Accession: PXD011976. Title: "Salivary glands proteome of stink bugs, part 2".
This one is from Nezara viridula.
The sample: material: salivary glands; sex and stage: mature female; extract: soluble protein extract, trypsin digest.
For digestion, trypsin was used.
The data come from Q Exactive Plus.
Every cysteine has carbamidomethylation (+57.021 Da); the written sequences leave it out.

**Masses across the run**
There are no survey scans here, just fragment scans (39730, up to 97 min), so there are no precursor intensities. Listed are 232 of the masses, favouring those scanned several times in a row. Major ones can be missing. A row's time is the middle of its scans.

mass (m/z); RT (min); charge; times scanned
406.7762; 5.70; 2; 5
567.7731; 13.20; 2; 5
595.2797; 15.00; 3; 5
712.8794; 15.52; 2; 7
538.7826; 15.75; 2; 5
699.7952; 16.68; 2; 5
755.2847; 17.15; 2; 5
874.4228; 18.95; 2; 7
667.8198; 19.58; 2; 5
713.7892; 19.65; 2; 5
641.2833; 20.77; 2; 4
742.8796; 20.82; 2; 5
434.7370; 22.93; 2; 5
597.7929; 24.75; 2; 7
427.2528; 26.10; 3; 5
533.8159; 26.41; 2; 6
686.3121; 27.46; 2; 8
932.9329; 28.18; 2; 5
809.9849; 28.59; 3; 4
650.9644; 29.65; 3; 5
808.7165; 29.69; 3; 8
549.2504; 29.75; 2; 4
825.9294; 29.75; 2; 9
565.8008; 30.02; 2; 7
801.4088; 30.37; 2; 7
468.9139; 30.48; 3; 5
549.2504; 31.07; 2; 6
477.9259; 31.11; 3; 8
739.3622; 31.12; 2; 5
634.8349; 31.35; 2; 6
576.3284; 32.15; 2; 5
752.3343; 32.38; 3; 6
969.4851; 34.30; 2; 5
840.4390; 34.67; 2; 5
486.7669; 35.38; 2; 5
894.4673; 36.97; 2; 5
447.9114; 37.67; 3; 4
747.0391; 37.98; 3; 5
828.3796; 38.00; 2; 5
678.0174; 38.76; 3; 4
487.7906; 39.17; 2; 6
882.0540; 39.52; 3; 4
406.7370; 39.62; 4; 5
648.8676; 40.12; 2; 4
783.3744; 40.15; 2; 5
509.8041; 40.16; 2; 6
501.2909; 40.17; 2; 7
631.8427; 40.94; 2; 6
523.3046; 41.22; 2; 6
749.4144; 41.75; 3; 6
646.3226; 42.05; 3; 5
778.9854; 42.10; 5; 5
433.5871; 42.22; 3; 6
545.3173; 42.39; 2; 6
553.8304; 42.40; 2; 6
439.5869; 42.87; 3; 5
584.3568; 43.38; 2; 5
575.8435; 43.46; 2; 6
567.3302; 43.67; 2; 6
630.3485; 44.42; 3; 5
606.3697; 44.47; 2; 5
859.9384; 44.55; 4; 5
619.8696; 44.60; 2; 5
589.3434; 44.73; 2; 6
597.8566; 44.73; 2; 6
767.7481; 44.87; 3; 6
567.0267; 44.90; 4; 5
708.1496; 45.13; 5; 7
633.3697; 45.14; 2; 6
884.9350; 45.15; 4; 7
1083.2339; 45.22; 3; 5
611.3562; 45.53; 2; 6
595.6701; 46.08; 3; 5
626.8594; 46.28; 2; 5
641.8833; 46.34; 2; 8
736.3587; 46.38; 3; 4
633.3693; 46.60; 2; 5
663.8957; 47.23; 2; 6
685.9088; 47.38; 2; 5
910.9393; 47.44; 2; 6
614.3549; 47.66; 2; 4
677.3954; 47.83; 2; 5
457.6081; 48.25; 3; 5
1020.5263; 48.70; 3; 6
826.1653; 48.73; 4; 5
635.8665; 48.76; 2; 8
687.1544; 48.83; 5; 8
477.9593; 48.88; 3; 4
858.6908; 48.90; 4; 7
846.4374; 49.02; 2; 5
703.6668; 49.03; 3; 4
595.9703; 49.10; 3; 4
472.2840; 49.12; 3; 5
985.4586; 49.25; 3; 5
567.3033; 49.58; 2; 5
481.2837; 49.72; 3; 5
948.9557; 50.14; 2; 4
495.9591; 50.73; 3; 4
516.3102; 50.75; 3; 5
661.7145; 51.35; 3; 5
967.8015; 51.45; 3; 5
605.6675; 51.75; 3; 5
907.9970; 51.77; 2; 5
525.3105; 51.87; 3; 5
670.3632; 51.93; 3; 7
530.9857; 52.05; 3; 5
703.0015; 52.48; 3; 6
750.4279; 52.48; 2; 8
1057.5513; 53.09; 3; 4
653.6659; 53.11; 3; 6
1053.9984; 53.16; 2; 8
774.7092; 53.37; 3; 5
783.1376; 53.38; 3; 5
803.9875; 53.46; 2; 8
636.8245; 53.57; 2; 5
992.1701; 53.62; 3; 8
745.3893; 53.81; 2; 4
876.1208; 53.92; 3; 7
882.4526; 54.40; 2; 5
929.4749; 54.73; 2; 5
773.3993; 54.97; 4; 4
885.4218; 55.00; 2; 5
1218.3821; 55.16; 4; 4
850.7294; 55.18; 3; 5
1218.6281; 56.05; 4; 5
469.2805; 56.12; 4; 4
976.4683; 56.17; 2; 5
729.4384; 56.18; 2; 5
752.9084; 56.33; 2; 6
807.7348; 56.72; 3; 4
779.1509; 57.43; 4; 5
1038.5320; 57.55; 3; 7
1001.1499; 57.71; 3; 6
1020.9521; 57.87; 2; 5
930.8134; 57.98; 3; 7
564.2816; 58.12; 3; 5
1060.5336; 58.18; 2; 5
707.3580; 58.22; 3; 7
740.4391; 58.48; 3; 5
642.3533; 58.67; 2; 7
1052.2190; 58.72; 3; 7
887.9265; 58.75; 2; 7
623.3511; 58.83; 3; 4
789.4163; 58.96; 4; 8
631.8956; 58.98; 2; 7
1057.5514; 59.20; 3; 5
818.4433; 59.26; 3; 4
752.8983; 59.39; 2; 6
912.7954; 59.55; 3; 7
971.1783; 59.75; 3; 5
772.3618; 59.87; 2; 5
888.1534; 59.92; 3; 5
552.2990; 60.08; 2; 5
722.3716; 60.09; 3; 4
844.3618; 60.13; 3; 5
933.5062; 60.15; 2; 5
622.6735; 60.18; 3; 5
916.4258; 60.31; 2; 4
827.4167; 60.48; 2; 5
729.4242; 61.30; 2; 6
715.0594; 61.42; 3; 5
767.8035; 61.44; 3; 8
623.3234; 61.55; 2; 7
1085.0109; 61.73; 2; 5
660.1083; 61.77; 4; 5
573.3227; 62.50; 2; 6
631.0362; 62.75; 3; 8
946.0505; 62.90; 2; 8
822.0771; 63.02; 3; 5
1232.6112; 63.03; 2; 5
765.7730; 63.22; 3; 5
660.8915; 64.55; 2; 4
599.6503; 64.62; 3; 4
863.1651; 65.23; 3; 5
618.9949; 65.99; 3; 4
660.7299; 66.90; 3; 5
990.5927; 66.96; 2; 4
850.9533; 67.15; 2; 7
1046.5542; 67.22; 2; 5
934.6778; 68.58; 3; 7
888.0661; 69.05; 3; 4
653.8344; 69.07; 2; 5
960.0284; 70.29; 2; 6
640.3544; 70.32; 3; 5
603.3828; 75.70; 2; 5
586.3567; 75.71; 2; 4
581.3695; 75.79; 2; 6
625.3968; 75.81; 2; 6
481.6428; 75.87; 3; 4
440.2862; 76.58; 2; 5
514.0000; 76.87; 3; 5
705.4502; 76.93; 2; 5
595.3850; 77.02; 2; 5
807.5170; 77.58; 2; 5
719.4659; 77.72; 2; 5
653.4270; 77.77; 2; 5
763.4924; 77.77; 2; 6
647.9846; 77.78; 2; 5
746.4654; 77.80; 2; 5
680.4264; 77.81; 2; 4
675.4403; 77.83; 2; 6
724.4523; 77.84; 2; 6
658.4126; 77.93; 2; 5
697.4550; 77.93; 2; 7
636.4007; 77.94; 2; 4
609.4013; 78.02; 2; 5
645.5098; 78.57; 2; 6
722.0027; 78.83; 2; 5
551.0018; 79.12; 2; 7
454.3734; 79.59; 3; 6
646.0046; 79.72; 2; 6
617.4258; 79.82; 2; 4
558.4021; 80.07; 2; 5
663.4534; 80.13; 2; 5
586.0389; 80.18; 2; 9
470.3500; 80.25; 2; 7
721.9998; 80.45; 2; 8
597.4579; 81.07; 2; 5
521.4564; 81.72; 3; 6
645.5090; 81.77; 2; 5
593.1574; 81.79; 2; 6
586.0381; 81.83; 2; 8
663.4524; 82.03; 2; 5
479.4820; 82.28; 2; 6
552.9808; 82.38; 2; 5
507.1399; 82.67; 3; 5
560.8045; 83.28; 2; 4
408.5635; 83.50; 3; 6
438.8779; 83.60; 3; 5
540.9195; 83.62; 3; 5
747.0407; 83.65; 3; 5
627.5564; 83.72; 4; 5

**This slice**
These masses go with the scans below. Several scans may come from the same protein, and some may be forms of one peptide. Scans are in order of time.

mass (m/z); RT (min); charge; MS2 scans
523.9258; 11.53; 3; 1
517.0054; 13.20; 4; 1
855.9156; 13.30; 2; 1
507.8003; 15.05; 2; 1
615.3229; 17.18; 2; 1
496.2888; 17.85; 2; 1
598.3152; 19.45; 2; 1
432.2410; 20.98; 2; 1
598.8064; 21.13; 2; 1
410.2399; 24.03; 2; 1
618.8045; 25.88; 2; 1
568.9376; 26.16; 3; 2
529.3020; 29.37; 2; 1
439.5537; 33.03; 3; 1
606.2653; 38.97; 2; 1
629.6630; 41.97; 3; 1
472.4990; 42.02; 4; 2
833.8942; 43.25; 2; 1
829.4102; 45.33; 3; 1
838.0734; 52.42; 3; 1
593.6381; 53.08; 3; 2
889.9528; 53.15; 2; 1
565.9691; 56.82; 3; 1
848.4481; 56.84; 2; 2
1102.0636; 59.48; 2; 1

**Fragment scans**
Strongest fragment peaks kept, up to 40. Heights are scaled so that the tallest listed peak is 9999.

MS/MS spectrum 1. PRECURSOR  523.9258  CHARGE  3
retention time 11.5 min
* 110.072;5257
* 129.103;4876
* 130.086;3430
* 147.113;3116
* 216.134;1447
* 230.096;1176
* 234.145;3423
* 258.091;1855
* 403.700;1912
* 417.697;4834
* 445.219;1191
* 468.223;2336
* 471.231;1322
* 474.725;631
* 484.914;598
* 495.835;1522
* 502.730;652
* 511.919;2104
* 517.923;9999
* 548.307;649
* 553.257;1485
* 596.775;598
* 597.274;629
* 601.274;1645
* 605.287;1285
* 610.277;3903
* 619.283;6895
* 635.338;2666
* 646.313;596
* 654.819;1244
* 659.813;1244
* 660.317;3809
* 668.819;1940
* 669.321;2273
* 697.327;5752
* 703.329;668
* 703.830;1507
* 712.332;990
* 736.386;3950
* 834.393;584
Putative peptide: (+42.01)-GSQRPEHTSTNVSK (prob. 0.99)
Source protein: Cyclin-L1 (NEZAVI_LOCUS15753, A0A9P0HU05)
Peaks accounted for:
| m/z | ion |
|---|---|
| 147.113 | y1 |
| 234.145 | y2 |
| 548.307 | y5 |
| 635.338 | y6 |
| 736.386 | y7 |
| 471.231 | b4 |
| 697.327 | b6 |
| 834.393 | b7 |
| 417.697 | b7^2+ |
| 468.223 | b8^2+ |
| 619.283 | b11^2+ |
| 668.819 | b12^2+ |
| 712.332 | b13^2+ |
| 129.103 | y1-18 |
| 130.086 | y1-17 |
| 216.134 | y2-18 |
| 502.730 | b9-18^2+ |
| 553.257 | b10-18^2+ |
| 610.277 | b11-18^2+ |
| 659.813 | b12-18^2+ |
| 703.329 | b13-18^2+ |
| 517.923 | parent-18^3+ |
| 110.072 | immonium H |
| 669.321 | b12^2+ 13C |

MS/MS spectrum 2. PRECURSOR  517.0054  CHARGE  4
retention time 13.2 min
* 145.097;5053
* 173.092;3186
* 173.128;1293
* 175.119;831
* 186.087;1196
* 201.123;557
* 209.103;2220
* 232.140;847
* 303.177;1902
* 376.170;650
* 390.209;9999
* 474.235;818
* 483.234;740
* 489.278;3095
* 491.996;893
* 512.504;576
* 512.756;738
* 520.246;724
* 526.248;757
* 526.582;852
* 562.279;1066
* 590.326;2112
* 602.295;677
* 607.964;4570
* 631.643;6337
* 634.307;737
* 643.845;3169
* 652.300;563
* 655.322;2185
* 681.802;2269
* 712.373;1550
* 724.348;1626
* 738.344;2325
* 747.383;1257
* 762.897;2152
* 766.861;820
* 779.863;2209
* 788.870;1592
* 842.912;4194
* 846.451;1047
Putative peptide: none found

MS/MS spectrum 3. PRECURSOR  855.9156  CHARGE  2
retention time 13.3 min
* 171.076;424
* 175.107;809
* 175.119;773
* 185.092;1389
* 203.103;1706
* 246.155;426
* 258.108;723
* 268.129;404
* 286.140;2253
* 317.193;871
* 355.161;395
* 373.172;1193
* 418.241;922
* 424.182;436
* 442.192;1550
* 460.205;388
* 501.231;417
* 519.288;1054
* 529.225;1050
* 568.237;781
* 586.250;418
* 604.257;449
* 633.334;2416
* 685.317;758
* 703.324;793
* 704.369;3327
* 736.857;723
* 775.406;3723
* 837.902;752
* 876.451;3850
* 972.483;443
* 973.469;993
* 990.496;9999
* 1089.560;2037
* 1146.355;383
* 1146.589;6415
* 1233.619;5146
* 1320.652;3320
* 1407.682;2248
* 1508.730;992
Putative peptide: TTTSSSGVNTAANTTAAR (prob. 0.99)
Source protein: Prohibitin (NEZAVI_LOCUS15161, A0A9P0HR37)
Peaks accounted for:
| m/z | ion |
|---|---|
| 175.119 | y1 |
| 246.155 | y2 |
| 317.193 | y3 |
| 418.241 | y4 |
| 519.288 | y5 |
| 633.334 | y6 |
| 704.369 | y7 |
| 775.406 | y8 |
| 876.451 | y9 |
| 990.496 | y10 |
| 1089.560 | y11 |
| 1146.589 | y12 |
| 1233.619 | y13 |
| 1320.652 | y14 |
| 1407.682 | y15 |
| 1508.730 | y16 |
| 203.103 | b2 |
| 972.483 | y10-18 |
| 973.469 | y10-17 |
| 185.092 | b2-18 |
| 286.140 | b3-18 |
| 373.172 | b4-18 |
| 460.205 | b5-18 |
| 604.257 | b7-18 |
| 703.324 | b8-18 |
| 175.107 | a2 |

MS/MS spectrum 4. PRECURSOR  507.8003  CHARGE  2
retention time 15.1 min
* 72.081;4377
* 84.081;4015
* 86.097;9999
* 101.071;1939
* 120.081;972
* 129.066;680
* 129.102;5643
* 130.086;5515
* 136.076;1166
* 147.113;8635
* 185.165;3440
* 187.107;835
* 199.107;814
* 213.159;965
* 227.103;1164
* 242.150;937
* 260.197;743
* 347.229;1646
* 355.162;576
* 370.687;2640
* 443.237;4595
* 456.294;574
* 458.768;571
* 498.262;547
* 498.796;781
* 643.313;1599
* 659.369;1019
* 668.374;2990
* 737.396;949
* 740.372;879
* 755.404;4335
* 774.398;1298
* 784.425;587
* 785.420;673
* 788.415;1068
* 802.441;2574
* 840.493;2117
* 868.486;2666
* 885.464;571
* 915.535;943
Putative peptide: VLSRPDSIK (prob. 0.99)
Source protein: Prohibitin (NEZAVI_LOCUS15161, A0A9P0HR37)
Peaks accounted for:
| m/z | ion |
|---|---|
| 147.113 | y1 |
| 260.197 | y2 |
| 347.229 | y3 |
| 802.441 | y7 |
| 915.535 | y8 |
| 213.159 | b2 |
| 456.294 | b4 |
| 668.374 | b6 |
| 755.404 | b7 |
| 868.486 | b8 |
| 129.102 | y1-18 |
| 130.086 | y1-17 |
| 784.425 | y7-18 |
| 785.420 | y7-17 |
| 737.396 | b7-18 |
| 185.165 | a2 |
| 840.493 | a8 |
| 498.796 | parent-18^2+ |
| 72.081 | immonium V |
| 84.081 | immonium K-17 |
| 86.097 | immonium L/I |
Likely co-fragmented peptide: GAPEQIEAAK/2 at m/z 507.27, with b2 129.066, b4 355.162, y6 659.369, y7 788.415, y8 885.464

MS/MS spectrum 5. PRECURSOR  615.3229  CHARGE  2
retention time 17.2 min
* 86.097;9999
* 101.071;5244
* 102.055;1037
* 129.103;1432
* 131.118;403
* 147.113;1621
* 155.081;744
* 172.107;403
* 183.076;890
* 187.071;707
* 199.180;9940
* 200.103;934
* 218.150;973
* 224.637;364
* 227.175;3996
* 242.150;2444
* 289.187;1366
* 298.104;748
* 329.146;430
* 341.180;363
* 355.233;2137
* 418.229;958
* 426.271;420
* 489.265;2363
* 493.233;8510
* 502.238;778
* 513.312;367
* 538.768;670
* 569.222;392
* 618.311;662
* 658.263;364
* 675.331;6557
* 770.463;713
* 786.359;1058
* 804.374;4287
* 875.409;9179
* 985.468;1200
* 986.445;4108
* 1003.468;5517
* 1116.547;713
Putative peptide: ILQAEGEAEAAK (prob. 0.99)
Source protein: Prohibitin (NEZAVI_LOCUS15161, A0A9P0HR37)
Peaks accounted for:
| m/z | ion |
|---|---|
| 147.113 | y1 |
| 218.150 | y2 |
| 289.187 | y3 |
| 418.229 | y4 |
| 489.265 | y5 |
| 618.311 | y6 |
| 675.331 | y7 |
| 804.374 | y8 |
| 875.409 | y9 |
| 1003.468 | y10 |
| 502.238 | y10^2+ |
| 1116.547 | y11 |
| 227.175 | b2 |
| 355.233 | b3 |
| 426.271 | b4 |
| 129.103 | y1-18 |
| 786.359 | y8-18 |
| 986.445 | y10-17 |
| 493.233 | y10-18^2+ |
| 199.180 | a2 |
| 172.107 | int QA-28 |
| 187.071 | int EG |
| 200.103 | int QA |
| 242.150 | int LQ |
| 329.146 | int QAE |
| 86.097 | immonium L/I |
| 101.071 | immonium Q |
| 102.055 | immonium E |

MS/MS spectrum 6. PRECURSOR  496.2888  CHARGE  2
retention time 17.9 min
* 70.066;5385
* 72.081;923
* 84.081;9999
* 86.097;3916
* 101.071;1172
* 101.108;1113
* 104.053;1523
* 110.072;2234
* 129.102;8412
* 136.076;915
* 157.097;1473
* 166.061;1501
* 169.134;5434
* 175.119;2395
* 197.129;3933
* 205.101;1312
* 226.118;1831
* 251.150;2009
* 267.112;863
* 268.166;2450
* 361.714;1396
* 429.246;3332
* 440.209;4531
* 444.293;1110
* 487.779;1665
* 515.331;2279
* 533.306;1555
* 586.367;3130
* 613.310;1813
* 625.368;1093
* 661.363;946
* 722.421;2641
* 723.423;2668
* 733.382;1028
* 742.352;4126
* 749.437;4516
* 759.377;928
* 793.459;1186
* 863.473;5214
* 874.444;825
Putative peptide: KNYAAGVLR (prob. 0.99)
Source protein: Uncharacterized protein (NEZAVI_LOCUS13872, A0A9P0MW20)
Peaks accounted for:
| m/z | ion |
|---|---|
| 175.119 | y1 |
| 444.293 | y4 |
| 515.331 | y5 |
| 586.367 | y6 |
| 749.437 | y7 |
| 863.473 | y8 |
| 226.118 | b2-17 |
| 101.108 | a1 |
| 487.779 | parent-17^2+ |
| 72.081 | immonium V |
| 84.081 | immonium K-17 |
| 86.097 | immonium L/I |
| 136.076 | immonium Y |

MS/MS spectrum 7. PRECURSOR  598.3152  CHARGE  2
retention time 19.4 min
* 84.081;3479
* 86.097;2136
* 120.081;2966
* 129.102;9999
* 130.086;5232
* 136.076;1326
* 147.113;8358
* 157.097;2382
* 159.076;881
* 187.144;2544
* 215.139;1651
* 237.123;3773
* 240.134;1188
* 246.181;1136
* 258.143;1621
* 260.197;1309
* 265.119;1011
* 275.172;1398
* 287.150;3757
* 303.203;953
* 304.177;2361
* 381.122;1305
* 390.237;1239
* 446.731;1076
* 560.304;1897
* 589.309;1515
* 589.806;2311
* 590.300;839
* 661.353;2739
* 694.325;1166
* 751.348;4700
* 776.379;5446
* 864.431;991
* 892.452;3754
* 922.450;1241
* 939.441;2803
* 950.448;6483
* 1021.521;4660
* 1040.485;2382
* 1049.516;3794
Putative peptide: FRPNGSFSGVK (prob. 0.99)
Source protein: Uncharacterized protein (NEZAVI_LOCUS13872, A0A9P0MW20)
Peaks accounted for:
| m/z | ion |
|---|---|
| 147.113 | y1 |
| 246.181 | y2 |
| 303.203 | y3 |
| 390.237 | y4 |
| 892.452 | y9 |
| 446.731 | y9^2+ |
| 304.177 | b2 |
| 950.448 | b9 |
| 1049.516 | b10 |
| 129.102 | y1-18 |
| 130.086 | y1-17 |
| 287.150 | b2-17 |
| 922.450 | a9 |
| 1021.521 | a10 |
| 589.309 | parent-18^2+ |
| 589.806 | parent-17^2+ |
| 84.081 | immonium K-17 |
| 120.081 | immonium F |
Likely co-fragmented peptide: GVTYDTGGADIK/2 at m/z 598.79, with b2 157.097, b3 258.143, y2 260.197, y6 560.304, y7 661.353, y8 776.379, y9 939.441, y10 1040.485

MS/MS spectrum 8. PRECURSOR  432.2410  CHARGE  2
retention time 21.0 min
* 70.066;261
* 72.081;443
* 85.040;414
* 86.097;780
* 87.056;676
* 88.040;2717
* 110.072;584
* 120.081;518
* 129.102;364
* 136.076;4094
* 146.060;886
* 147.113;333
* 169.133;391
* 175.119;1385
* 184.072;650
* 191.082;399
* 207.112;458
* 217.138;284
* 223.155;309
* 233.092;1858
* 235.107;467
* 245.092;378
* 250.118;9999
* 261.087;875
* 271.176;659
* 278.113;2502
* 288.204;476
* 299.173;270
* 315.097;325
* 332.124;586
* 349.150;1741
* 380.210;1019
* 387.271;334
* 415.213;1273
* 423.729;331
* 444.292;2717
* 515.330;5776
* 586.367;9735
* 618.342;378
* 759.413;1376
Against scan 6, the neutral mass is about 128.10 Da lighter. The peaks in common include scan 6's y1, y4, y5 and y6.
Putative peptide: NYAAGVLR (prob. 0.99)
Source protein: Uncharacterized protein (NEZAVI_LOCUS13872, A0A9P0MW20)
Peaks accounted for:
| m/z | ion |
|---|---|
| 175.119 | y1 |
| 288.204 | y2 |
| 387.271 | y3 |
| 444.292 | y4 |
| 515.330 | y5 |
| 586.367 | y6 |
| 278.113 | b2 |
| 349.150 | b3 |
| 271.176 | y2-17 |
| 261.087 | b2-17 |
| 332.124 | b3-17 |
| 87.056 | a1 |
| 250.118 | a2 |
| 423.729 | parent-17^2+ |
| 207.112 | int YA-28 |
| 235.107 | int YA |
| 299.173 | int AAGV |
| 72.081 | immonium V |
| 86.097 | immonium L/I |
| 136.076 | immonium Y |

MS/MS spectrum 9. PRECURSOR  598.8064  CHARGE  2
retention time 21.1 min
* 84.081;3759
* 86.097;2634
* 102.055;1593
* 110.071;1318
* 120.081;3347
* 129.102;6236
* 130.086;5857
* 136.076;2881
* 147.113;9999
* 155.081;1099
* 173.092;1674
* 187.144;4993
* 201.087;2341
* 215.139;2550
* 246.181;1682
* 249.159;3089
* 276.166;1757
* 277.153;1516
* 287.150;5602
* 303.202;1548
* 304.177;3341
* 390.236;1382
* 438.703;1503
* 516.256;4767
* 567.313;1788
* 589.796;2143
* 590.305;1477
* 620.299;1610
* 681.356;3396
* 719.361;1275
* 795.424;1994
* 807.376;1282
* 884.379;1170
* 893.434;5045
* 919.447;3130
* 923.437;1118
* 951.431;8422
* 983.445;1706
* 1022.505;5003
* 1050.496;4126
Against scan 7, the neutral mass is about 0.98 Da heavier. The peaks in common include that scan's b2, y1, y2, y3 and y4. Shifted by that mass: that scan's b9 to 951.431, b10 to 1050.496, y9 to 893.434.
Putative peptide: FRPN(+0.98)GSFSGVK (prob. 0.99)
Source protein: Uncharacterized protein (NEZAVI_LOCUS13872, A0A9P0MW20)
Peaks accounted for:
| m/z | ion |
|---|---|
| 147.113 | y1 |
| 246.181 | y2 |
| 303.202 | y3 |
| 390.236 | y4 |
| 681.356 | y7 |
| 893.434 | y9 |
| 304.177 | b2 |
| 516.256 | b4 |
| 807.376 | b7 |
| 951.431 | b9 |
| 1050.496 | b10 |
| 129.102 | y1-18 |
| 130.086 | y1-17 |
| 287.150 | b2-17 |
| 438.703 | b8-18^2+ |
| 923.437 | a9 |
| 1022.505 | a10 |
| 589.796 | parent-18^2+ |
| 84.081 | immonium K-17 |
| 120.081 | immonium F |

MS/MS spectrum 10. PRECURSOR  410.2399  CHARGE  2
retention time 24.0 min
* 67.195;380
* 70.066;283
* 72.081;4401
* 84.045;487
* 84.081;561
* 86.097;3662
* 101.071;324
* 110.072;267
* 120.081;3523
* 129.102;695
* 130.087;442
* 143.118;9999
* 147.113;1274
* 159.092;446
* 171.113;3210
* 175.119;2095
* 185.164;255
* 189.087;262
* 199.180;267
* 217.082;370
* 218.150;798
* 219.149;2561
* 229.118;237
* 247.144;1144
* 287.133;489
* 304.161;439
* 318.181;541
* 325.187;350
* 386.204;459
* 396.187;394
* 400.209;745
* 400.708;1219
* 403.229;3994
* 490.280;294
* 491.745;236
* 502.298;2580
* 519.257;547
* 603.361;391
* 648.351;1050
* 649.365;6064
Putative peptide: AVFVVER (prob. 0.99)
Source protein: Prohibitin (NEZAVI_LOCUS15161, A0A9P0HR37)
Peaks accounted for:
| m/z | ion |
|---|---|
| 175.119 | y1 |
| 304.161 | y2 |
| 403.229 | y3 |
| 502.298 | y4 |
| 649.365 | y5 |
| 325.187 | y5^2+ |
| 171.113 | b2 |
| 318.181 | b3 |
| 287.133 | y2-17 |
| 386.204 | y3-17 |
| 143.118 | a2 |
| 219.149 | int VF-28 |
| 229.118 | int VE |
| 247.144 | int VF |
| 72.081 | immonium V |
| 84.045 | immonium E-18 |
| 120.081 | immonium F |

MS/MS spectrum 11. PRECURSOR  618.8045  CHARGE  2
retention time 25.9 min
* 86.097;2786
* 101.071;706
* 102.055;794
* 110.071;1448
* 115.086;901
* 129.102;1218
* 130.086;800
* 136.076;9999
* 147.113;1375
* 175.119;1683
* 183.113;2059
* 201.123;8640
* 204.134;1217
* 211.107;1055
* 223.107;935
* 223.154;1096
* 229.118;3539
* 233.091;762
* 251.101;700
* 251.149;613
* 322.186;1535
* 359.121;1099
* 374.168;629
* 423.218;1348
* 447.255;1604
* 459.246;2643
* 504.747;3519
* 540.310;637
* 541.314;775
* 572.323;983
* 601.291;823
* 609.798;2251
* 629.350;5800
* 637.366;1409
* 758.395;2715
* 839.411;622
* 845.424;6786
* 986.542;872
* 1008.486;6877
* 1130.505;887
Putative peptide: EVYSEGLHFR (prob. 0.99)
Source protein: Prohibitin (NEZAVI_LOCUS15161, A0A9P0HR37)
Peaks accounted for:
| m/z | ion |
|---|---|
| 175.119 | y1 |
| 322.186 | y2 |
| 459.246 | y3 |
| 572.323 | y4 |
| 629.350 | y5 |
| 758.395 | y6 |
| 845.424 | y7 |
| 423.218 | y7^2+ |
| 1008.486 | y8 |
| 504.747 | y8^2+ |
| 229.118 | b2 |
| 211.107 | b2-18 |
| 374.168 | b3-18 |
| 102.055 | a1 |
| 201.123 | a2 |
| 609.798 | parent-18^2+ |
| 223.107 | int YS-28 |
| 223.154 | int LH-28 |
| 233.091 | int YS-18 |
| 251.101 | int YS |
| 251.149 | int LH |
| 86.097 | immonium L/I |
| 110.071 | immonium H |
| 136.076 | immonium Y |

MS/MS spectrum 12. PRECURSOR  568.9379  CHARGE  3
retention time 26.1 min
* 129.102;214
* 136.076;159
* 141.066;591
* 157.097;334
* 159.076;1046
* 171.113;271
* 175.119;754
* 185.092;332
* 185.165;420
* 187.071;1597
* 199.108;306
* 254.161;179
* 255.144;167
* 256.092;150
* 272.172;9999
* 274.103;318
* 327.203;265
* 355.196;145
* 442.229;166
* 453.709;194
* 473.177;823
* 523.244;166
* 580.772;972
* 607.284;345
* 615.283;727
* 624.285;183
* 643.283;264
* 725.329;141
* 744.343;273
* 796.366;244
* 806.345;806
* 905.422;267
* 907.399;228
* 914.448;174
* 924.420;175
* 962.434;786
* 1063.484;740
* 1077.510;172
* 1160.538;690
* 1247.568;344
Putative peptide: GESPTGVYGIHGYDPR (prob. 0.99)
Source protein: Uncharacterized protein (NEZAVI_LOCUS13872, A0A9P0MW20)
Peaks accounted for:
| m/z | ion |
|---|---|
| 175.119 | y1 |
| 272.172 | y2 |
| 607.284 | y5 |
| 744.343 | y6 |
| 914.448 | y8 |
| 1077.510 | y9 |
| 187.071 | b2 |
| 274.103 | b3 |
| 254.161 | y2-18 |
| 255.144 | y2-17 |
| 256.092 | b3-18 |
| 159.076 | a2 |
| 129.102 | int GV-28 |
| 157.097 | int GV |
| 171.113 | int GI |
| 185.092 | int SP |
| 199.108 | int PT |
| 355.196 | int PTGV |
| 473.177 | int HGYD |
| 136.076 | immonium Y |

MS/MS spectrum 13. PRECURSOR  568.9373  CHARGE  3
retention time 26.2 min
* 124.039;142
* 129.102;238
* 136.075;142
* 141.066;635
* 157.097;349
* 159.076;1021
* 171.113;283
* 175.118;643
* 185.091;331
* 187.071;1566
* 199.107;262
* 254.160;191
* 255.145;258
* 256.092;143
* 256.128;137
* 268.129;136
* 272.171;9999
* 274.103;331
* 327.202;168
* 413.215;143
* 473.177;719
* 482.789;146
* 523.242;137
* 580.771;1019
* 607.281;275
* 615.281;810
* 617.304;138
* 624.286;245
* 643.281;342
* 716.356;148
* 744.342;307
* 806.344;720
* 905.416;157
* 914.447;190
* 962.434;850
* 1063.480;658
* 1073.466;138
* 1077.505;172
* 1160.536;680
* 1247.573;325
The same precursor as scan 12 and at about the same time. Recurring here: scan 12's b2, b3, y1, y2, y5, y6, y8 and y9.
Putative peptide: GESPTGVYGIHGYDPR (prob. 0.99)
Source protein: Uncharacterized protein (NEZAVI_LOCUS13872, A0A9P0MW20)
Peaks accounted for:
| m/z | ion |
|---|---|
| 175.118 | y1 |
| 272.171 | y2 |
| 607.281 | y5 |
| 744.342 | y6 |
| 914.447 | y8 |
| 1077.505 | y9 |
| 617.304 | y11^2+ |
| 716.356 | y13^2+ |
| 187.071 | b2 |
| 274.103 | b3 |
| 254.160 | y2-18 |
| 255.145 | y2-17 |
| 256.092 | b3-18 |
| 159.076 | a2 |
| 129.102 | int GV-28 |
| 157.097 | int GV |
| 171.113 | int GI |
| 185.091 | int SP |
| 199.107 | int PT |
| 256.128 | int PTG |
| 473.177 | int HGYD |
| 136.075 | immonium Y |

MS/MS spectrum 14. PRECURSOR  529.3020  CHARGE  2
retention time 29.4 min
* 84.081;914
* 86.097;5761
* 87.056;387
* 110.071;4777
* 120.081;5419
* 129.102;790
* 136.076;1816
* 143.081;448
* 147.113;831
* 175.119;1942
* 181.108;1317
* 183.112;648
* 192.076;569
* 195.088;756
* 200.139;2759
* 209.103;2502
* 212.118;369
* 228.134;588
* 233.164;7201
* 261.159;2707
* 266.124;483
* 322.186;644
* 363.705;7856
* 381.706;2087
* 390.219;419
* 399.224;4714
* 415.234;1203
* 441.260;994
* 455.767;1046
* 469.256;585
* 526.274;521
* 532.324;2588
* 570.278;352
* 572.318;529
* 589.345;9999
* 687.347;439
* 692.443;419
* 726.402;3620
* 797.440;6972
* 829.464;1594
Putative peptide: FIAHGPLFR (prob. 0.99)
Source protein: Uncharacterized protein (NEZAVI_LOCUS13872, A0A9P0MW20)
Peaks accounted for:
| m/z | ion |
|---|---|
| 175.119 | y1 |
| 322.186 | y2 |
| 532.324 | y4 |
| 589.345 | y5 |
| 726.402 | y6 |
| 363.705 | y6^2+ |
| 797.440 | y7 |
| 399.224 | y7^2+ |
| 455.767 | y8^2+ |
| 261.159 | b2 |
| 469.256 | b4 |
| 526.274 | b5 |
| 572.318 | y5-17 |
| 233.164 | a2 |
| 441.260 | a4 |
| 181.108 | int AH-28 |
| 195.088 | int HG |
| 209.103 | int AH |
| 266.124 | int AHG |
| 415.234 | int GPLF |
| 86.097 | immonium L/I |
| 110.071 | immonium H |
| 120.081 | immonium F |

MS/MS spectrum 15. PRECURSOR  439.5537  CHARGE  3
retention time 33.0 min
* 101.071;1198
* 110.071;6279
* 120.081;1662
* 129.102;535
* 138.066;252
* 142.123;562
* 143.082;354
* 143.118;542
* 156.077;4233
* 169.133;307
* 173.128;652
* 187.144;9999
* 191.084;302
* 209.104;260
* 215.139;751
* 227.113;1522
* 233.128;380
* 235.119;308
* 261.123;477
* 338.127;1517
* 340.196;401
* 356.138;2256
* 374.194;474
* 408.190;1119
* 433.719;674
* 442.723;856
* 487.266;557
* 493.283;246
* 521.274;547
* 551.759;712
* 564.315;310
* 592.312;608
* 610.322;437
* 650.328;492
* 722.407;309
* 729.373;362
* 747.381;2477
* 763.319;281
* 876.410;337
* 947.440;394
Putative peptide: TISMHPYFIAH (prob. 0.99)
Source protein: Uncharacterized protein (NEZAVI_LOCUS13872, A0A9P0MW20)
Peaks accounted for:
| m/z | ion |
|---|---|
| 156.077 | y1 |
| 227.113 | y2 |
| 340.196 | y3 |
| 487.266 | y4 |
| 650.328 | y5 |
| 747.381 | y6 |
| 374.194 | y6^2+ |
| 442.723 | y7^2+ |
| 551.759 | y9^2+ |
| 215.139 | b2 |
| 138.066 | y1-18 |
| 209.104 | y2-18 |
| 187.144 | a2 |
| 233.128 | int PY-28 |
| 235.119 | int HP |
| 261.123 | int PY |
| 338.127 | int SMH-18 |
| 356.138 | int SMH |
| 408.190 | int PYF |
| 521.274 | int PYFI |
| 592.312 | int PYFIA |
| 110.071 | immonium H |
| 120.081 | immonium F |

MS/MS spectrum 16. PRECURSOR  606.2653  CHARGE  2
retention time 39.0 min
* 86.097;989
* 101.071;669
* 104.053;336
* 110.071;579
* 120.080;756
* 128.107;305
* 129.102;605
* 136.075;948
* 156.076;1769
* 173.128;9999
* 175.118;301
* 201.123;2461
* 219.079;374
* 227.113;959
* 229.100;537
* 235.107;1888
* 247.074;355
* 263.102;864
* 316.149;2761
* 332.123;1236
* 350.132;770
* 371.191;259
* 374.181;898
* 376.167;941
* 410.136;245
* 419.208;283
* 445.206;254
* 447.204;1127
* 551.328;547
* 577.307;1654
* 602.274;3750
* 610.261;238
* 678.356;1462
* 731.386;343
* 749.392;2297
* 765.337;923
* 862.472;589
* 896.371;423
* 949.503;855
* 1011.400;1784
Putative peptide: TVDMYPMFAH (prob. 0.99)
Source protein: Uncharacterized protein (NEZAVI_LOCUS13872, A0A9P0MW20)
Peaks accounted for:
| m/z | ion |
|---|---|
| 156.076 | y1 |
| 227.113 | y2 |
| 374.181 | y3 |
| 602.274 | y5 |
| 765.337 | y6 |
| 896.371 | y7 |
| 1011.400 | y8 |
| 201.123 | b2 |
| 316.149 | b3 |
| 173.128 | a2 |
| 219.079 | int DM-28 |
| 229.100 | int PM |
| 247.074 | int DM |
| 376.167 | int PMF |
| 410.136 | int DMY |
| 447.204 | int PMFA |
| 104.053 | immonium M |
| 110.071 | immonium H |
| 120.080 | immonium F |
| 136.075 | immonium Y |

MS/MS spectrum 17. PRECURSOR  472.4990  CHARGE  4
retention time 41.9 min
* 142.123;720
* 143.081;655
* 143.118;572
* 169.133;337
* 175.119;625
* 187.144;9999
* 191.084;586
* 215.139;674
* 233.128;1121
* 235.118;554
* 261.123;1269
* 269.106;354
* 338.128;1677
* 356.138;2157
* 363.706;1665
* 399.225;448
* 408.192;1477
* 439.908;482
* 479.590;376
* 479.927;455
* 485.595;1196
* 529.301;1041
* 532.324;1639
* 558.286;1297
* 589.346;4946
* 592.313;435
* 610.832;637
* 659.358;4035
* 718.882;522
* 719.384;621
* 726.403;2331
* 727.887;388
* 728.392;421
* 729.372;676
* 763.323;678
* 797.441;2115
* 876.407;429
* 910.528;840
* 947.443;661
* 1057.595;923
Against scan 15, this peptide measures about 570.33 Da heavier. Shared peaks include scan 15's b2. Shifted by that mass, divided by the ion's charge: that scan's y1 to 726.403 (y6 here), y2 to 797.441 (y7 here), y3 to 910.528 (y8 here), y4 to 1057.595 (y9 here), y6^2+ to 659.358 (y11^2+ here).
Putative peptide: TISMHPYFIAHGPLFR (prob. 0.99)
Source protein: Uncharacterized protein (NEZAVI_LOCUS13872, A0A9P0MW20)
Peaks accounted for:
| m/z | ion |
|---|---|
| 175.119 | y1 |
| 532.324 | y4 |
| 589.346 | y5 |
| 726.403 | y6 |
| 363.706 | y6^2+ |
| 797.441 | y7 |
| 399.225 | y7^2+ |
| 910.528 | y8 |
| 1057.595 | y9 |
| 529.301 | y9^2+ |
| 610.832 | y10^2+ |
| 659.358 | y11^2+ |
| 439.908 | y11^3+ |
| 727.887 | y12^2+ |
| 485.595 | y12^3+ |
| 558.286 | y14^3+ |
| 215.139 | b2 |
| 187.144 | a2 |
| 233.128 | int PY-28 |
| 235.118 | int HP |
| 261.123 | int PY |
| 269.106 | int MH |
| 338.128 | int SMH-18 |
| 356.138 | int SMH |
| 408.192 | int PYF |
| 592.313 | int PYFIA |
| 729.372 | int PYFIAH |
| 728.392 | y12^2+ 13C |

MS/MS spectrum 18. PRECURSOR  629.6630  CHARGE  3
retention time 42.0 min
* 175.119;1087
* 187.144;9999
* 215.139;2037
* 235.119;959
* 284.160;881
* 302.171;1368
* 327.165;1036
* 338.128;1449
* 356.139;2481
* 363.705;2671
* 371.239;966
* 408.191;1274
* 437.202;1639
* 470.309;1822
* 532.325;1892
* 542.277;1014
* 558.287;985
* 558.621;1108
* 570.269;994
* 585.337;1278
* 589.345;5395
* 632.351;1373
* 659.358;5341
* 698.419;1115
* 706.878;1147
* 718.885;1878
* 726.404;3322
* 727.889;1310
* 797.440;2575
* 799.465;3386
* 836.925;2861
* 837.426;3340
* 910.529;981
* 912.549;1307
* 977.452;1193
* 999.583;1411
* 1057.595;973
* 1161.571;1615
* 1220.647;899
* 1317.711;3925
The same neutral mass as scan 17, in a different charge state and at about the same time. Recurring here: that scan's y6, y6^2+, y7, y8, y9, y11^2+, y12^2+ and y14^3+.
Putative peptide: TISMHPYFIAHGPLFR (prob. 0.99)
Source protein: Uncharacterized protein (NEZAVI_LOCUS13872, A0A9P0MW20)
Peaks accounted for:
| m/z | ion |
|---|---|
| 175.119 | y1 |
| 532.325 | y4 |
| 589.345 | y5 |
| 726.404 | y6 |
| 363.705 | y6^2+ |
| 797.440 | y7 |
| 910.529 | y8 |
| 1057.595 | y9 |
| 1220.647 | y10 |
| 1317.711 | y11 |
| 659.358 | y11^2+ |
| 727.889 | y12^2+ |
| 836.925 | y14^2+ |
| 558.287 | y14^3+ |
| 215.139 | b2 |
| 302.171 | b3 |
| 570.269 | b5 |
| 977.452 | b8 |
| 1161.571 | b10 |
| 284.160 | b3-18 |
| 187.144 | a2 |
| 542.277 | a5 |
| 235.119 | int HP |
| 338.128 | int SMH-18 |
| 356.139 | int SMH |
| 408.191 | int PYF |
| 558.621 | y14^3+ 13C |
| 837.426 | y14^2+ 13C |

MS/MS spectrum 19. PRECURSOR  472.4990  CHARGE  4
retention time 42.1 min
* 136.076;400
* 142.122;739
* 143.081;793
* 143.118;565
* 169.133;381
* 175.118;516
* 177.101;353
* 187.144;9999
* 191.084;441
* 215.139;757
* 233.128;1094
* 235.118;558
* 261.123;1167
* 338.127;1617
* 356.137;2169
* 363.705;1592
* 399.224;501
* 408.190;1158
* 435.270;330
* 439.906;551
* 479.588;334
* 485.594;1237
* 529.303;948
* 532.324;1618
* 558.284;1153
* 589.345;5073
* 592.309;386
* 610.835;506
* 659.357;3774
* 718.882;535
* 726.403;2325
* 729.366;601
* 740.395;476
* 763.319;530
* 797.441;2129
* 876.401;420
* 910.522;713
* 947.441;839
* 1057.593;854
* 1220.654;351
The same precursor as scan 17 and at about the same time. Recurring here: that scan's y8, y9, y9^2+, y10^2+, y11^2+, y11^3+, y12^3+ and y14^3+.
Putative peptide: TISMHPYFIAHGPLFR (prob. 0.99)
Source protein: Uncharacterized protein (NEZAVI_LOCUS13872, A0A9P0MW20)
Peaks accounted for:
| m/z | ion |
|---|---|
| 175.118 | y1 |
| 435.270 | y3 |
| 532.324 | y4 |
| 589.345 | y5 |
| 726.403 | y6 |
| 363.705 | y6^2+ |
| 797.441 | y7 |
| 399.224 | y7^2+ |
| 910.522 | y8 |
| 1057.593 | y9 |
| 529.303 | y9^2+ |
| 1220.654 | y10 |
| 610.835 | y10^2+ |
| 659.357 | y11^2+ |
| 439.906 | y11^3+ |
| 485.594 | y12^3+ |
| 558.284 | y14^3+ |
| 215.139 | b2 |
| 187.144 | a2 |
| 233.128 | int PY-28 |
| 235.118 | int HP |
| 261.123 | int PY |
| 338.127 | int SMH-18 |
| 356.137 | int SMH |
| 408.190 | int PYF |
| 592.309 | int PYFIA |
| 729.366 | int PYFIAH |
| 136.076 | immonium Y |

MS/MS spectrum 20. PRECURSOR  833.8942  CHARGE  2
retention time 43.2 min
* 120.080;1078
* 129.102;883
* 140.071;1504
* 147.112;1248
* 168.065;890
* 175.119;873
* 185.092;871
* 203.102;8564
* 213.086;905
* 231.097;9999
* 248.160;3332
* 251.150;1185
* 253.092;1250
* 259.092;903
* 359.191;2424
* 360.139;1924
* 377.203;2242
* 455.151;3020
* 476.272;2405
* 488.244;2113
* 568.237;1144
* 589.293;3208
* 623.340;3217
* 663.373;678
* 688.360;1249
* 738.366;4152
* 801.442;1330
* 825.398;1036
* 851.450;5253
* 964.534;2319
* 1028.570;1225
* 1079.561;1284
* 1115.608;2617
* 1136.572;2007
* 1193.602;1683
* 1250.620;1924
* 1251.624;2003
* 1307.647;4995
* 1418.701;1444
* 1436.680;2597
Putative peptide: TEEGGGGDILDFVETK (prob. 0.99)
Source protein: Prohibitin (NEZAVI_LOCUS15161, A0A9P0HR37)
Peaks accounted for:
| m/z | ion |
|---|---|
| 147.112 | y1 |
| 248.160 | y2 |
| 377.203 | y3 |
| 476.272 | y4 |
| 623.340 | y5 |
| 738.366 | y6 |
| 851.450 | y7 |
| 964.534 | y8 |
| 1079.561 | y9 |
| 1136.572 | y10 |
| 1193.602 | y11 |
| 1250.620 | y12 |
| 1307.647 | y13 |
| 1436.680 | y14 |
| 231.097 | b2 |
| 360.139 | b3 |
| 129.102 | y1-18 |
| 359.191 | y3-18 |
| 213.086 | b2-18 |
| 203.102 | a2 |
| 259.092 | int EE |
| 120.080 | immonium F |
| 1251.624 | y12 13C |

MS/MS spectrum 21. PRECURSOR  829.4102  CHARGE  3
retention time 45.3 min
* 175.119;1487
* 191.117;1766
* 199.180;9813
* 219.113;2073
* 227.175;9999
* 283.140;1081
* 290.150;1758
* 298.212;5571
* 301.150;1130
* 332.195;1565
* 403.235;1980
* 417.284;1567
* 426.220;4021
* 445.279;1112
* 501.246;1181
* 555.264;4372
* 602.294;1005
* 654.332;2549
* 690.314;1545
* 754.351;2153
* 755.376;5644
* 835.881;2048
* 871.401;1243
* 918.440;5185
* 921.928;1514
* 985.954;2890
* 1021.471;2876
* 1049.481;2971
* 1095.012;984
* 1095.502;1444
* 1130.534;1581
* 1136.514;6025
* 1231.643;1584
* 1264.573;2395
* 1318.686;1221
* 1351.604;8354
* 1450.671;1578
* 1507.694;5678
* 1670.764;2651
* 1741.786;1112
Putative peptide: LLAFAGATAYGVSQSMYTVEGGHR (prob. 0.99)
Source protein: Prohibitin (NEZAVI_LOCUS15161, A0A9P0HR37)
Peaks accounted for:
| m/z | ion |
|---|---|
| 175.119 | y1 |
| 426.220 | y4 |
| 555.264 | y5 |
| 654.332 | y6 |
| 755.376 | y7 |
| 918.440 | y8 |
| 1049.481 | y9 |
| 1136.514 | y10 |
| 1264.573 | y11 |
| 1351.604 | y12 |
| 1450.671 | y13 |
| 1507.694 | y14 |
| 754.351 | y14^2+ |
| 1670.764 | y15 |
| 835.881 | y15^2+ |
| 1741.786 | y16 |
| 871.401 | y16^2+ |
| 921.928 | y17^2+ |
| 985.954 | y19^2+ |
| 1021.471 | y20^2+ |
| 1095.012 | y21^2+ |
| 1130.534 | y22^2+ |
| 227.175 | b2 |
| 298.212 | b3 |
| 445.279 | b4 |
| 199.180 | a2 |
| 417.284 | a4 |
| 191.117 | int AF-28 |
| 219.113 | int AF |
| 290.150 | int AFA |
| 301.150 | int AGAT |
| 332.195 | int LAF |
| 403.235 | int LAFA |

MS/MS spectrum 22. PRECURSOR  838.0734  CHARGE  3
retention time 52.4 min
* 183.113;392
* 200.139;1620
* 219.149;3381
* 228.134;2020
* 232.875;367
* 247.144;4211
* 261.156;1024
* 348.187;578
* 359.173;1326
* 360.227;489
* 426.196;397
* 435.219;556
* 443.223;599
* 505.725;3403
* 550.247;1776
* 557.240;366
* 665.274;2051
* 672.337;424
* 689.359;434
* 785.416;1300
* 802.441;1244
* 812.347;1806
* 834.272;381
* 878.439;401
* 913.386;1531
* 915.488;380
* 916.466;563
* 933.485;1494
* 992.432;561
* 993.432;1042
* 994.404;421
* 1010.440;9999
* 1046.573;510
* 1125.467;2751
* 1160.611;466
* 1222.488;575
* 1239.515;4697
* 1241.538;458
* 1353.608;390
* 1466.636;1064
Putative peptide: VFLSGANLMLNINDPTFDDSSNK (prob. 0.99)
Source protein: Prohibitin (NEZAVI_LOCUS15161, A0A9P0HR37)
Peaks accounted for:
| m/z | ion |
|---|---|
| 261.156 | y2 |
| 348.187 | y3 |
| 435.219 | y4 |
| 550.247 | y5 |
| 665.274 | y6 |
| 812.347 | y7 |
| 913.386 | y8 |
| 1010.440 | y9 |
| 505.725 | y9^2+ |
| 1125.467 | y10 |
| 1239.515 | y11 |
| 1466.636 | y13 |
| 247.144 | b2 |
| 360.227 | b3 |
| 689.359 | b7 |
| 802.441 | b8 |
| 933.485 | b9 |
| 1046.573 | b10 |
| 1160.611 | b11 |
| 992.432 | y9-18 |
| 1222.488 | y11-17 |
| 672.337 | b7-17 |
| 785.416 | b8-17 |
| 915.488 | b9-18 |
| 916.466 | b9-17 |
| 219.149 | a2 |
| 200.139 | int NL-28 |
| 228.134 | int NL |
| 359.173 | int NLM |

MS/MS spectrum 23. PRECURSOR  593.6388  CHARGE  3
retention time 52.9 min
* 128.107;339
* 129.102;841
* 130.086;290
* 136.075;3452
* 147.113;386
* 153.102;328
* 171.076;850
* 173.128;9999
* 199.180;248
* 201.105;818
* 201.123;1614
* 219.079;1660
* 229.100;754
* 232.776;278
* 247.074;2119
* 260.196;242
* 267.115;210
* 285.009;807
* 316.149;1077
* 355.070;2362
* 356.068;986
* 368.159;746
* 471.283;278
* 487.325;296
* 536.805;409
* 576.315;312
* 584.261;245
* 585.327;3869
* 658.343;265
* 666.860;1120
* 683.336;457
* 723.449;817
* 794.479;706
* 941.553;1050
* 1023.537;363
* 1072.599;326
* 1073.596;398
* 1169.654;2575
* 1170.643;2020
Relative to scan 16, the neutral mass is about 567.38 Da heavier. The peaks in common include that scan's b2 and b3. Shifted by that mass: scan 16's y1 to 723.449 (y6 here), y2 to 794.479 (y7 here), y3 to 941.553 (y8 here), y5 to 1169.654 (y10 here).
Putative peptide: TVDMYPMFAHVLNLK (prob. 0.99)
Source protein: Uncharacterized protein (NEZAVI_LOCUS13872, A0A9P0MW20)
Peaks accounted for:
| m/z | ion |
|---|---|
| 147.113 | y1 |
| 260.196 | y2 |
| 487.325 | y4 |
| 723.449 | y6 |
| 794.479 | y7 |
| 941.553 | y8 |
| 471.283 | y8^2+ |
| 1072.599 | y9 |
| 536.805 | y9^2+ |
| 1169.654 | y10 |
| 585.327 | y10^2+ |
| 666.860 | y11^2+ |
| 201.123 | b2 |
| 316.149 | b3 |
| 129.102 | y1-18 |
| 130.086 | y1-17 |
| 658.343 | y11-17^2+ |
| 173.128 | a2 |
| 201.105 | int PM-28 |
| 219.079 | int DM-28 |
| 229.100 | int PM |
| 247.074 | int DM |
| 584.261 | int PMFAH |
| 683.336 | int PMFAHV |
| 136.075 | immonium Y |
| 1073.596 | y9 13C |

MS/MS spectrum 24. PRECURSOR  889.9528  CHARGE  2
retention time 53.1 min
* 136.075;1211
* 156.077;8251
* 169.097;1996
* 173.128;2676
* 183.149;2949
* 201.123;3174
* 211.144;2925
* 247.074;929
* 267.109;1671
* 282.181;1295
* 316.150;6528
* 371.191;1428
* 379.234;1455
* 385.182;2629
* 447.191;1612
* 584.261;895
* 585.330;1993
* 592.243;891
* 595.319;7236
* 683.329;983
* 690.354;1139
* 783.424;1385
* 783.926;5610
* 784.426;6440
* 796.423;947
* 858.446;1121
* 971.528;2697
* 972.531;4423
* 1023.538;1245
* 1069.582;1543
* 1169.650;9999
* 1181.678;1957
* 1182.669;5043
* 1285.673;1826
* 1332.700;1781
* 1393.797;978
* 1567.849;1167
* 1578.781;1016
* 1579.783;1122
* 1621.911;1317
Same neutral mass as scan 23, in a different charge state and at about the same time. Shared peaks include that scan's b2, b3, y10 and y10^2+.
Putative peptide: TVDMYPMFAHVLNLK (prob. 0.90)
Source protein: Uncharacterized protein (NEZAVI_LOCUS13872, A0A9P0MW20)
Peaks accounted for:
| m/z | ion |
|---|---|
| 1169.650 | y10 |
| 585.330 | y10^2+ |
| 1332.700 | y11 |
| 1578.781 | y13 |
| 201.123 | b2 |
| 316.150 | b3 |
| 447.191 | b4 |
| 592.243 | b5-18 |
| 173.128 | a2 |
| 584.261 | int PMFAH |
| 683.329 | int PMFAHV |
| 136.075 | immonium Y |
| 1579.783 | y13 13C |

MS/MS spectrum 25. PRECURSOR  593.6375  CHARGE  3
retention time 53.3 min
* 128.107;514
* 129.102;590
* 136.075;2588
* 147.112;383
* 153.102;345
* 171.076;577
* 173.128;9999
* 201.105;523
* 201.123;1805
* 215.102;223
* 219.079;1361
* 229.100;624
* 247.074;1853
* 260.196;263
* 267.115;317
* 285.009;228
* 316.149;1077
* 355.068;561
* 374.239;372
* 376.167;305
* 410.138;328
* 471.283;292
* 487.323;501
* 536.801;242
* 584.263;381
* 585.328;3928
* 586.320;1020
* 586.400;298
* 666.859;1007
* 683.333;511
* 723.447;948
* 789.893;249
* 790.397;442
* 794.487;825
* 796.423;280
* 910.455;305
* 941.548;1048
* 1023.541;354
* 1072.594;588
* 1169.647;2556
Same neutral mass as scan 24, in a different charge state and at about the same time. The peaks in common include that scan's b2, b3, y10 and y10^2+.
Putative peptide: TVDMYPMFAHVLNLK (prob. 0.99)
Source protein: Uncharacterized protein (NEZAVI_LOCUS13872, A0A9P0MW20)
Peaks accounted for:
| m/z | ion |
|---|---|
| 147.112 | y1 |
| 260.196 | y2 |
| 374.239 | y3 |
| 487.323 | y4 |
| 723.447 | y6 |
| 794.487 | y7 |
| 941.548 | y8 |
| 471.283 | y8^2+ |
| 1072.594 | y9 |
| 536.801 | y9^2+ |
| 1169.647 | y10 |
| 585.328 | y10^2+ |
| 666.859 | y11^2+ |
| 789.893 | y13^2+ |
| 201.123 | b2 |
| 316.149 | b3 |
| 129.102 | y1-18 |
| 173.128 | a2 |
| 201.105 | int PM-28 |
| 215.102 | int VD |
| 219.079 | int DM-28 |
| 229.100 | int PM |
| 247.074 | int DM |
| 376.167 | int PMF |
| 410.138 | int DMY |
| 584.263 | int PMFAH |
| 683.333 | int PMFAHV |
| 136.075 | immonium Y |
| 790.397 | y13^2+ 13C |

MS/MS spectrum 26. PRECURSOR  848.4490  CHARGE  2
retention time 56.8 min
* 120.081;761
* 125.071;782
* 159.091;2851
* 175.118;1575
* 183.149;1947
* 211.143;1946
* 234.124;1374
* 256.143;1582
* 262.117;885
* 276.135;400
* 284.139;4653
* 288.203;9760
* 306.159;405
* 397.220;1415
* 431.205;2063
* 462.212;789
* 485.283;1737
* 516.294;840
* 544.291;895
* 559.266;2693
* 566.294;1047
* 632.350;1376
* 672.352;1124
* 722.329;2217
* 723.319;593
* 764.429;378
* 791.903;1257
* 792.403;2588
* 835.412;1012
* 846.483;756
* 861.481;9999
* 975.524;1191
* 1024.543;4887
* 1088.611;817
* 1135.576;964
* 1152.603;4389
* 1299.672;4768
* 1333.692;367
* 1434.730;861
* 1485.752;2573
Putative peptide: IPWFQYPVVYDIR (prob. 0.99)
Source protein: Prohibitin (NEZAVI_LOCUS15161, A0A9P0HR37)
Peaks accounted for:
| m/z | ion |
|---|---|
| 175.118 | y1 |
| 288.203 | y2 |
| 566.294 | y4 |
| 764.429 | y6 |
| 861.481 | y7 |
| 1024.543 | y8 |
| 1152.603 | y9 |
| 1299.672 | y10 |
| 1485.752 | y11 |
| 791.903 | y12^2+ |
| 211.143 | b2 |
| 397.220 | b3 |
| 544.291 | b4 |
| 672.352 | b5 |
| 835.412 | b6 |
| 1135.576 | y9-17 |
| 183.149 | a2 |
| 516.294 | a4 |
| 256.143 | int PW-28 |
| 276.135 | int FQ |
| 284.139 | int PW |
| 431.205 | int PWF |
| 462.212 | int WFQ |
| 559.266 | int PWFQ |
| 722.329 | int PWFQY |
| 120.081 | immonium F |
| 159.091 | immonium W |
Likely co-fragmented peptide: NFTDEIETLFPNVR/2 at m/z 847.92, with b2 262.117, y4 485.283, y5 632.350, y7 846.483, y8 975.524, y9 1088.611

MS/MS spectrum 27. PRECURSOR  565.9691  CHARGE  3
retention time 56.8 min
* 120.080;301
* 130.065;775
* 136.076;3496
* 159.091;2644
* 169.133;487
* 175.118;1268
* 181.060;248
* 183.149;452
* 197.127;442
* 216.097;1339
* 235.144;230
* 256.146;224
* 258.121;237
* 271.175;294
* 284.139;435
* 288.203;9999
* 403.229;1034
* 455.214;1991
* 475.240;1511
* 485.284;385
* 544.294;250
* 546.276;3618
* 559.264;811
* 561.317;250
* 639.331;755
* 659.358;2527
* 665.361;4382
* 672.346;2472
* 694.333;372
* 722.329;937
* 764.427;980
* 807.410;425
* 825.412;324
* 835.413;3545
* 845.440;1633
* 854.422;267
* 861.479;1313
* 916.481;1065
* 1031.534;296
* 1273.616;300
The same neutral mass as scan 26, in a different charge state and at about the same time. Recurring here: scan 26's b4, b5, b6, y1, y2, y6 and y7.
Putative peptide: IPWFQYPVVYDIR (prob. 0.99)
Source protein: Prohibitin (NEZAVI_LOCUS15161, A0A9P0HR37)
Peaks accounted for:
| m/z | ion |
|---|---|
| 175.118 | y1 |
| 288.203 | y2 |
| 403.229 | y3 |
| 665.361 | y5 |
| 764.427 | y6 |
| 861.479 | y7 |
| 544.294 | b4 |
| 672.346 | b5 |
| 835.413 | b6 |
| 1031.534 | b8 |
| 271.175 | y2-17 |
| 183.149 | a2 |
| 169.133 | int PV-28 |
| 197.127 | int PV |
| 256.146 | int PW-28 |
| 284.139 | int PW |
| 559.264 | int PWFQ |
| 722.329 | int PWFQY |
| 120.080 | immonium F |
| 136.076 | immonium Y |
| 159.091 | immonium W |
Likely co-fragmented peptide: SQPLEDIAWLAWNR/3 at m/z 566.96, with b2 216.097, y3 475.240, y4 546.276, y5 659.358, y6 845.440, b8 854.422, y7 916.481

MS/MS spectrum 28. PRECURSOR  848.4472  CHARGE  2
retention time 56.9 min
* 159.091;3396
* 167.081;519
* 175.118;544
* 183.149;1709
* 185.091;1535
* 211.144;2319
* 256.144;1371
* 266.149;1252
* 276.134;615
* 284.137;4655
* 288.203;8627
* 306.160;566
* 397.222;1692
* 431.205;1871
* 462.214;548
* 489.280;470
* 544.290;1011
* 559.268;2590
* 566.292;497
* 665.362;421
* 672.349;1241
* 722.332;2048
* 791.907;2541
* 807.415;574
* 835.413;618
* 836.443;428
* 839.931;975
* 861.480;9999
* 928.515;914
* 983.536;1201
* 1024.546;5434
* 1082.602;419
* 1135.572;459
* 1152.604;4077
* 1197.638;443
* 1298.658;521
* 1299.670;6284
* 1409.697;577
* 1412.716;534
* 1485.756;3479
The same precursor as scan 26 and at about the same time. The peaks in common include that scan's y2, y4, y7, y8, y9, y10, y11 and y12^2+.
Putative peptide: IPWFQYPVVYDIR (prob. 0.99)
Source protein: Prohibitin (NEZAVI_LOCUS15161, A0A9P0HR37)
Peaks accounted for:
| m/z | ion |
|---|---|
| 175.118 | y1 |
| 288.203 | y2 |
| 566.292 | y4 |
| 665.362 | y5 |
| 861.480 | y7 |
| 1024.546 | y8 |
| 1152.604 | y9 |
| 1299.670 | y10 |
| 1485.756 | y11 |
| 791.907 | y12^2+ |
| 211.144 | b2 |
| 397.222 | b3 |
| 544.290 | b4 |
| 672.349 | b5 |
| 835.413 | b6 |
| 1135.572 | y9-17 |
| 183.149 | a2 |
| 807.415 | a6 |
| 839.931 | parent-17^2+ |
| 256.144 | int PW-28 |
| 276.134 | int FQ |
| 284.137 | int PW |
| 431.205 | int PWF |
| 462.214 | int WFQ |
| 559.268 | int PWFQ |
| 722.332 | int PWFQY |
| 159.091 | immonium W |

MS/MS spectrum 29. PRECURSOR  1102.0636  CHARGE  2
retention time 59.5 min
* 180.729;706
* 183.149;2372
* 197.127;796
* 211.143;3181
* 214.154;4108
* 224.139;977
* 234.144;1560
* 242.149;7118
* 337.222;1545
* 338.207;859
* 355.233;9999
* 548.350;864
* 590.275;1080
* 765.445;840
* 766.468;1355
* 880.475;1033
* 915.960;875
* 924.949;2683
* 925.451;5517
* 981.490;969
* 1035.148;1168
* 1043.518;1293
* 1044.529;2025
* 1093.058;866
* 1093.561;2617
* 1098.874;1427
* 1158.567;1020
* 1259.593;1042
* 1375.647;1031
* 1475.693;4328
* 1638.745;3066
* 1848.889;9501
Putative peptide: QLLPLYTDTDYDFASLISK (prob. 0.99)
Source protein: Uncharacterized protein (NEZAVI_LOCUS1322, A0A9P0H0A7)
Peaks accounted for:
| m/z | ion |
|---|---|
| 234.144 | y2 |
| 765.445 | y7 |
| 880.475 | y8 |
| 1158.567 | y10 |
| 1475.693 | y13 |
| 1638.745 | y14 |
| 1848.889 | y16 |
| 924.949 | y16^2+ |
| 981.490 | y17^2+ |
| 242.149 | b2 |
| 355.233 | b3 |
| 224.139 | b2-18 |
| 337.222 | b3-18 |
| 338.207 | b3-17 |
| 548.350 | b5-17 |
| 214.154 | a2 |
| 1093.058 | parent-18^2+ |
| 1093.561 | parent-17^2+ |
| 183.149 | int LP-28 |
| 211.143 | int LP |
| 925.451 | y16^2+ 13C |

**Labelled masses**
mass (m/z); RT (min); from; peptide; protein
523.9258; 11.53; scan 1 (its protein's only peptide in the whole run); (+42.01)-GSQRPEHTSTNVSK; Cyclin-L1 (A0A9P0HU05) (rests on one peptide)
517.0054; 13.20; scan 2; not assigned; -
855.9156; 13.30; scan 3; TTTSSSGVNTAANTTAAR; Prohibitin (A0A9P0HR37)
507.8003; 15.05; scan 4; VLSRPDSIK; Prohibitin (A0A9P0HR37)
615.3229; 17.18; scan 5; ILQAEGEAEAAK; Prohibitin (A0A9P0HR37)
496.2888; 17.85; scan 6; KNYAAGVLR; Uncharacterized protein (A0A9P0MW20)
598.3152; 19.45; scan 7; FRPNGSFSGVK; Uncharacterized protein (A0A9P0MW20)
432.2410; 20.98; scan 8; NYAAGVLR; Uncharacterized protein (A0A9P0MW20)
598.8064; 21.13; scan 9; FRPN(+0.98)GSFSGVK; Uncharacterized protein (A0A9P0MW20)
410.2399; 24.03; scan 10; AVFVVER; Prohibitin (A0A9P0HR37)
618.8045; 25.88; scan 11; EVYSEGLHFR; Prohibitin (A0A9P0HR37)
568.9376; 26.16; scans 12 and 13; GESPTGVYGIHGYDPR; Uncharacterized protein (A0A9P0MW20)
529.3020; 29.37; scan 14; FIAHGPLFR; Uncharacterized protein (A0A9P0MW20)
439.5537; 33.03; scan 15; TISMHPYFIAH; Uncharacterized protein (A0A9P0MW20)
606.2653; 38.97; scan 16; TVDMYPMFAH; Uncharacterized protein (A0A9P0MW20)
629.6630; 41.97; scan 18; TISMHPYFIAHGPLFR; Uncharacterized protein (A0A9P0MW20)
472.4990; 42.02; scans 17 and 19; TISMHPYFIAHGPLFR; Uncharacterized protein (A0A9P0MW20)
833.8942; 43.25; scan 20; TEEGGGGDILDFVETK; Prohibitin (A0A9P0HR37)
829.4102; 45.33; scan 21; LLAFAGATAYGVSQSMYTVEGGHR; Prohibitin (A0A9P0HR37)
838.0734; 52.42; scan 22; VFLSGANLMLNINDPTFDDSSNK; Prohibitin (A0A9P0HR37)
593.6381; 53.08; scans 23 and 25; TVDMYPMFAHVLNLK; Uncharacterized protein (A0A9P0MW20)
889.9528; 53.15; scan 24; TVDMYPMFAHVLNLK; Uncharacterized protein (A0A9P0MW20)
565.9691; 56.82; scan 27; IPWFQYPVVYDIR; Prohibitin (A0A9P0HR37)
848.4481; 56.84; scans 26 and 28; IPWFQYPVVYDIR; Prohibitin (A0A9P0HR37)
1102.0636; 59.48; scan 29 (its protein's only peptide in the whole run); QLLPLYTDTDYDFASLISK; Uncharacterized protein (A0A9P0H0A7) (rests on one peptide)

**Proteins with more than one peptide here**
- Scans 3, 4, 5, 10, 11, 20, 21, 22, 26, 27 and 28: 9 peptides of Prohibitin (NEZAVI_LOCUS15161, A0A9P0HR37). These scans cover residues 26-49, 62-84, 108-116, 210-216, 225-236, 271-293 and 297-330 of its 338 residues.
- Scans 6, 7, 8, 9, 12, 13, 14, 15, 16, 17, 18, 19, 23, 24 and 25: 9 peptides of Uncharacterized protein (NEZAVI_LOCUS13872, A0A9P0MW20). These scans cover residues 341-396 and 400-410 of its 417 residues.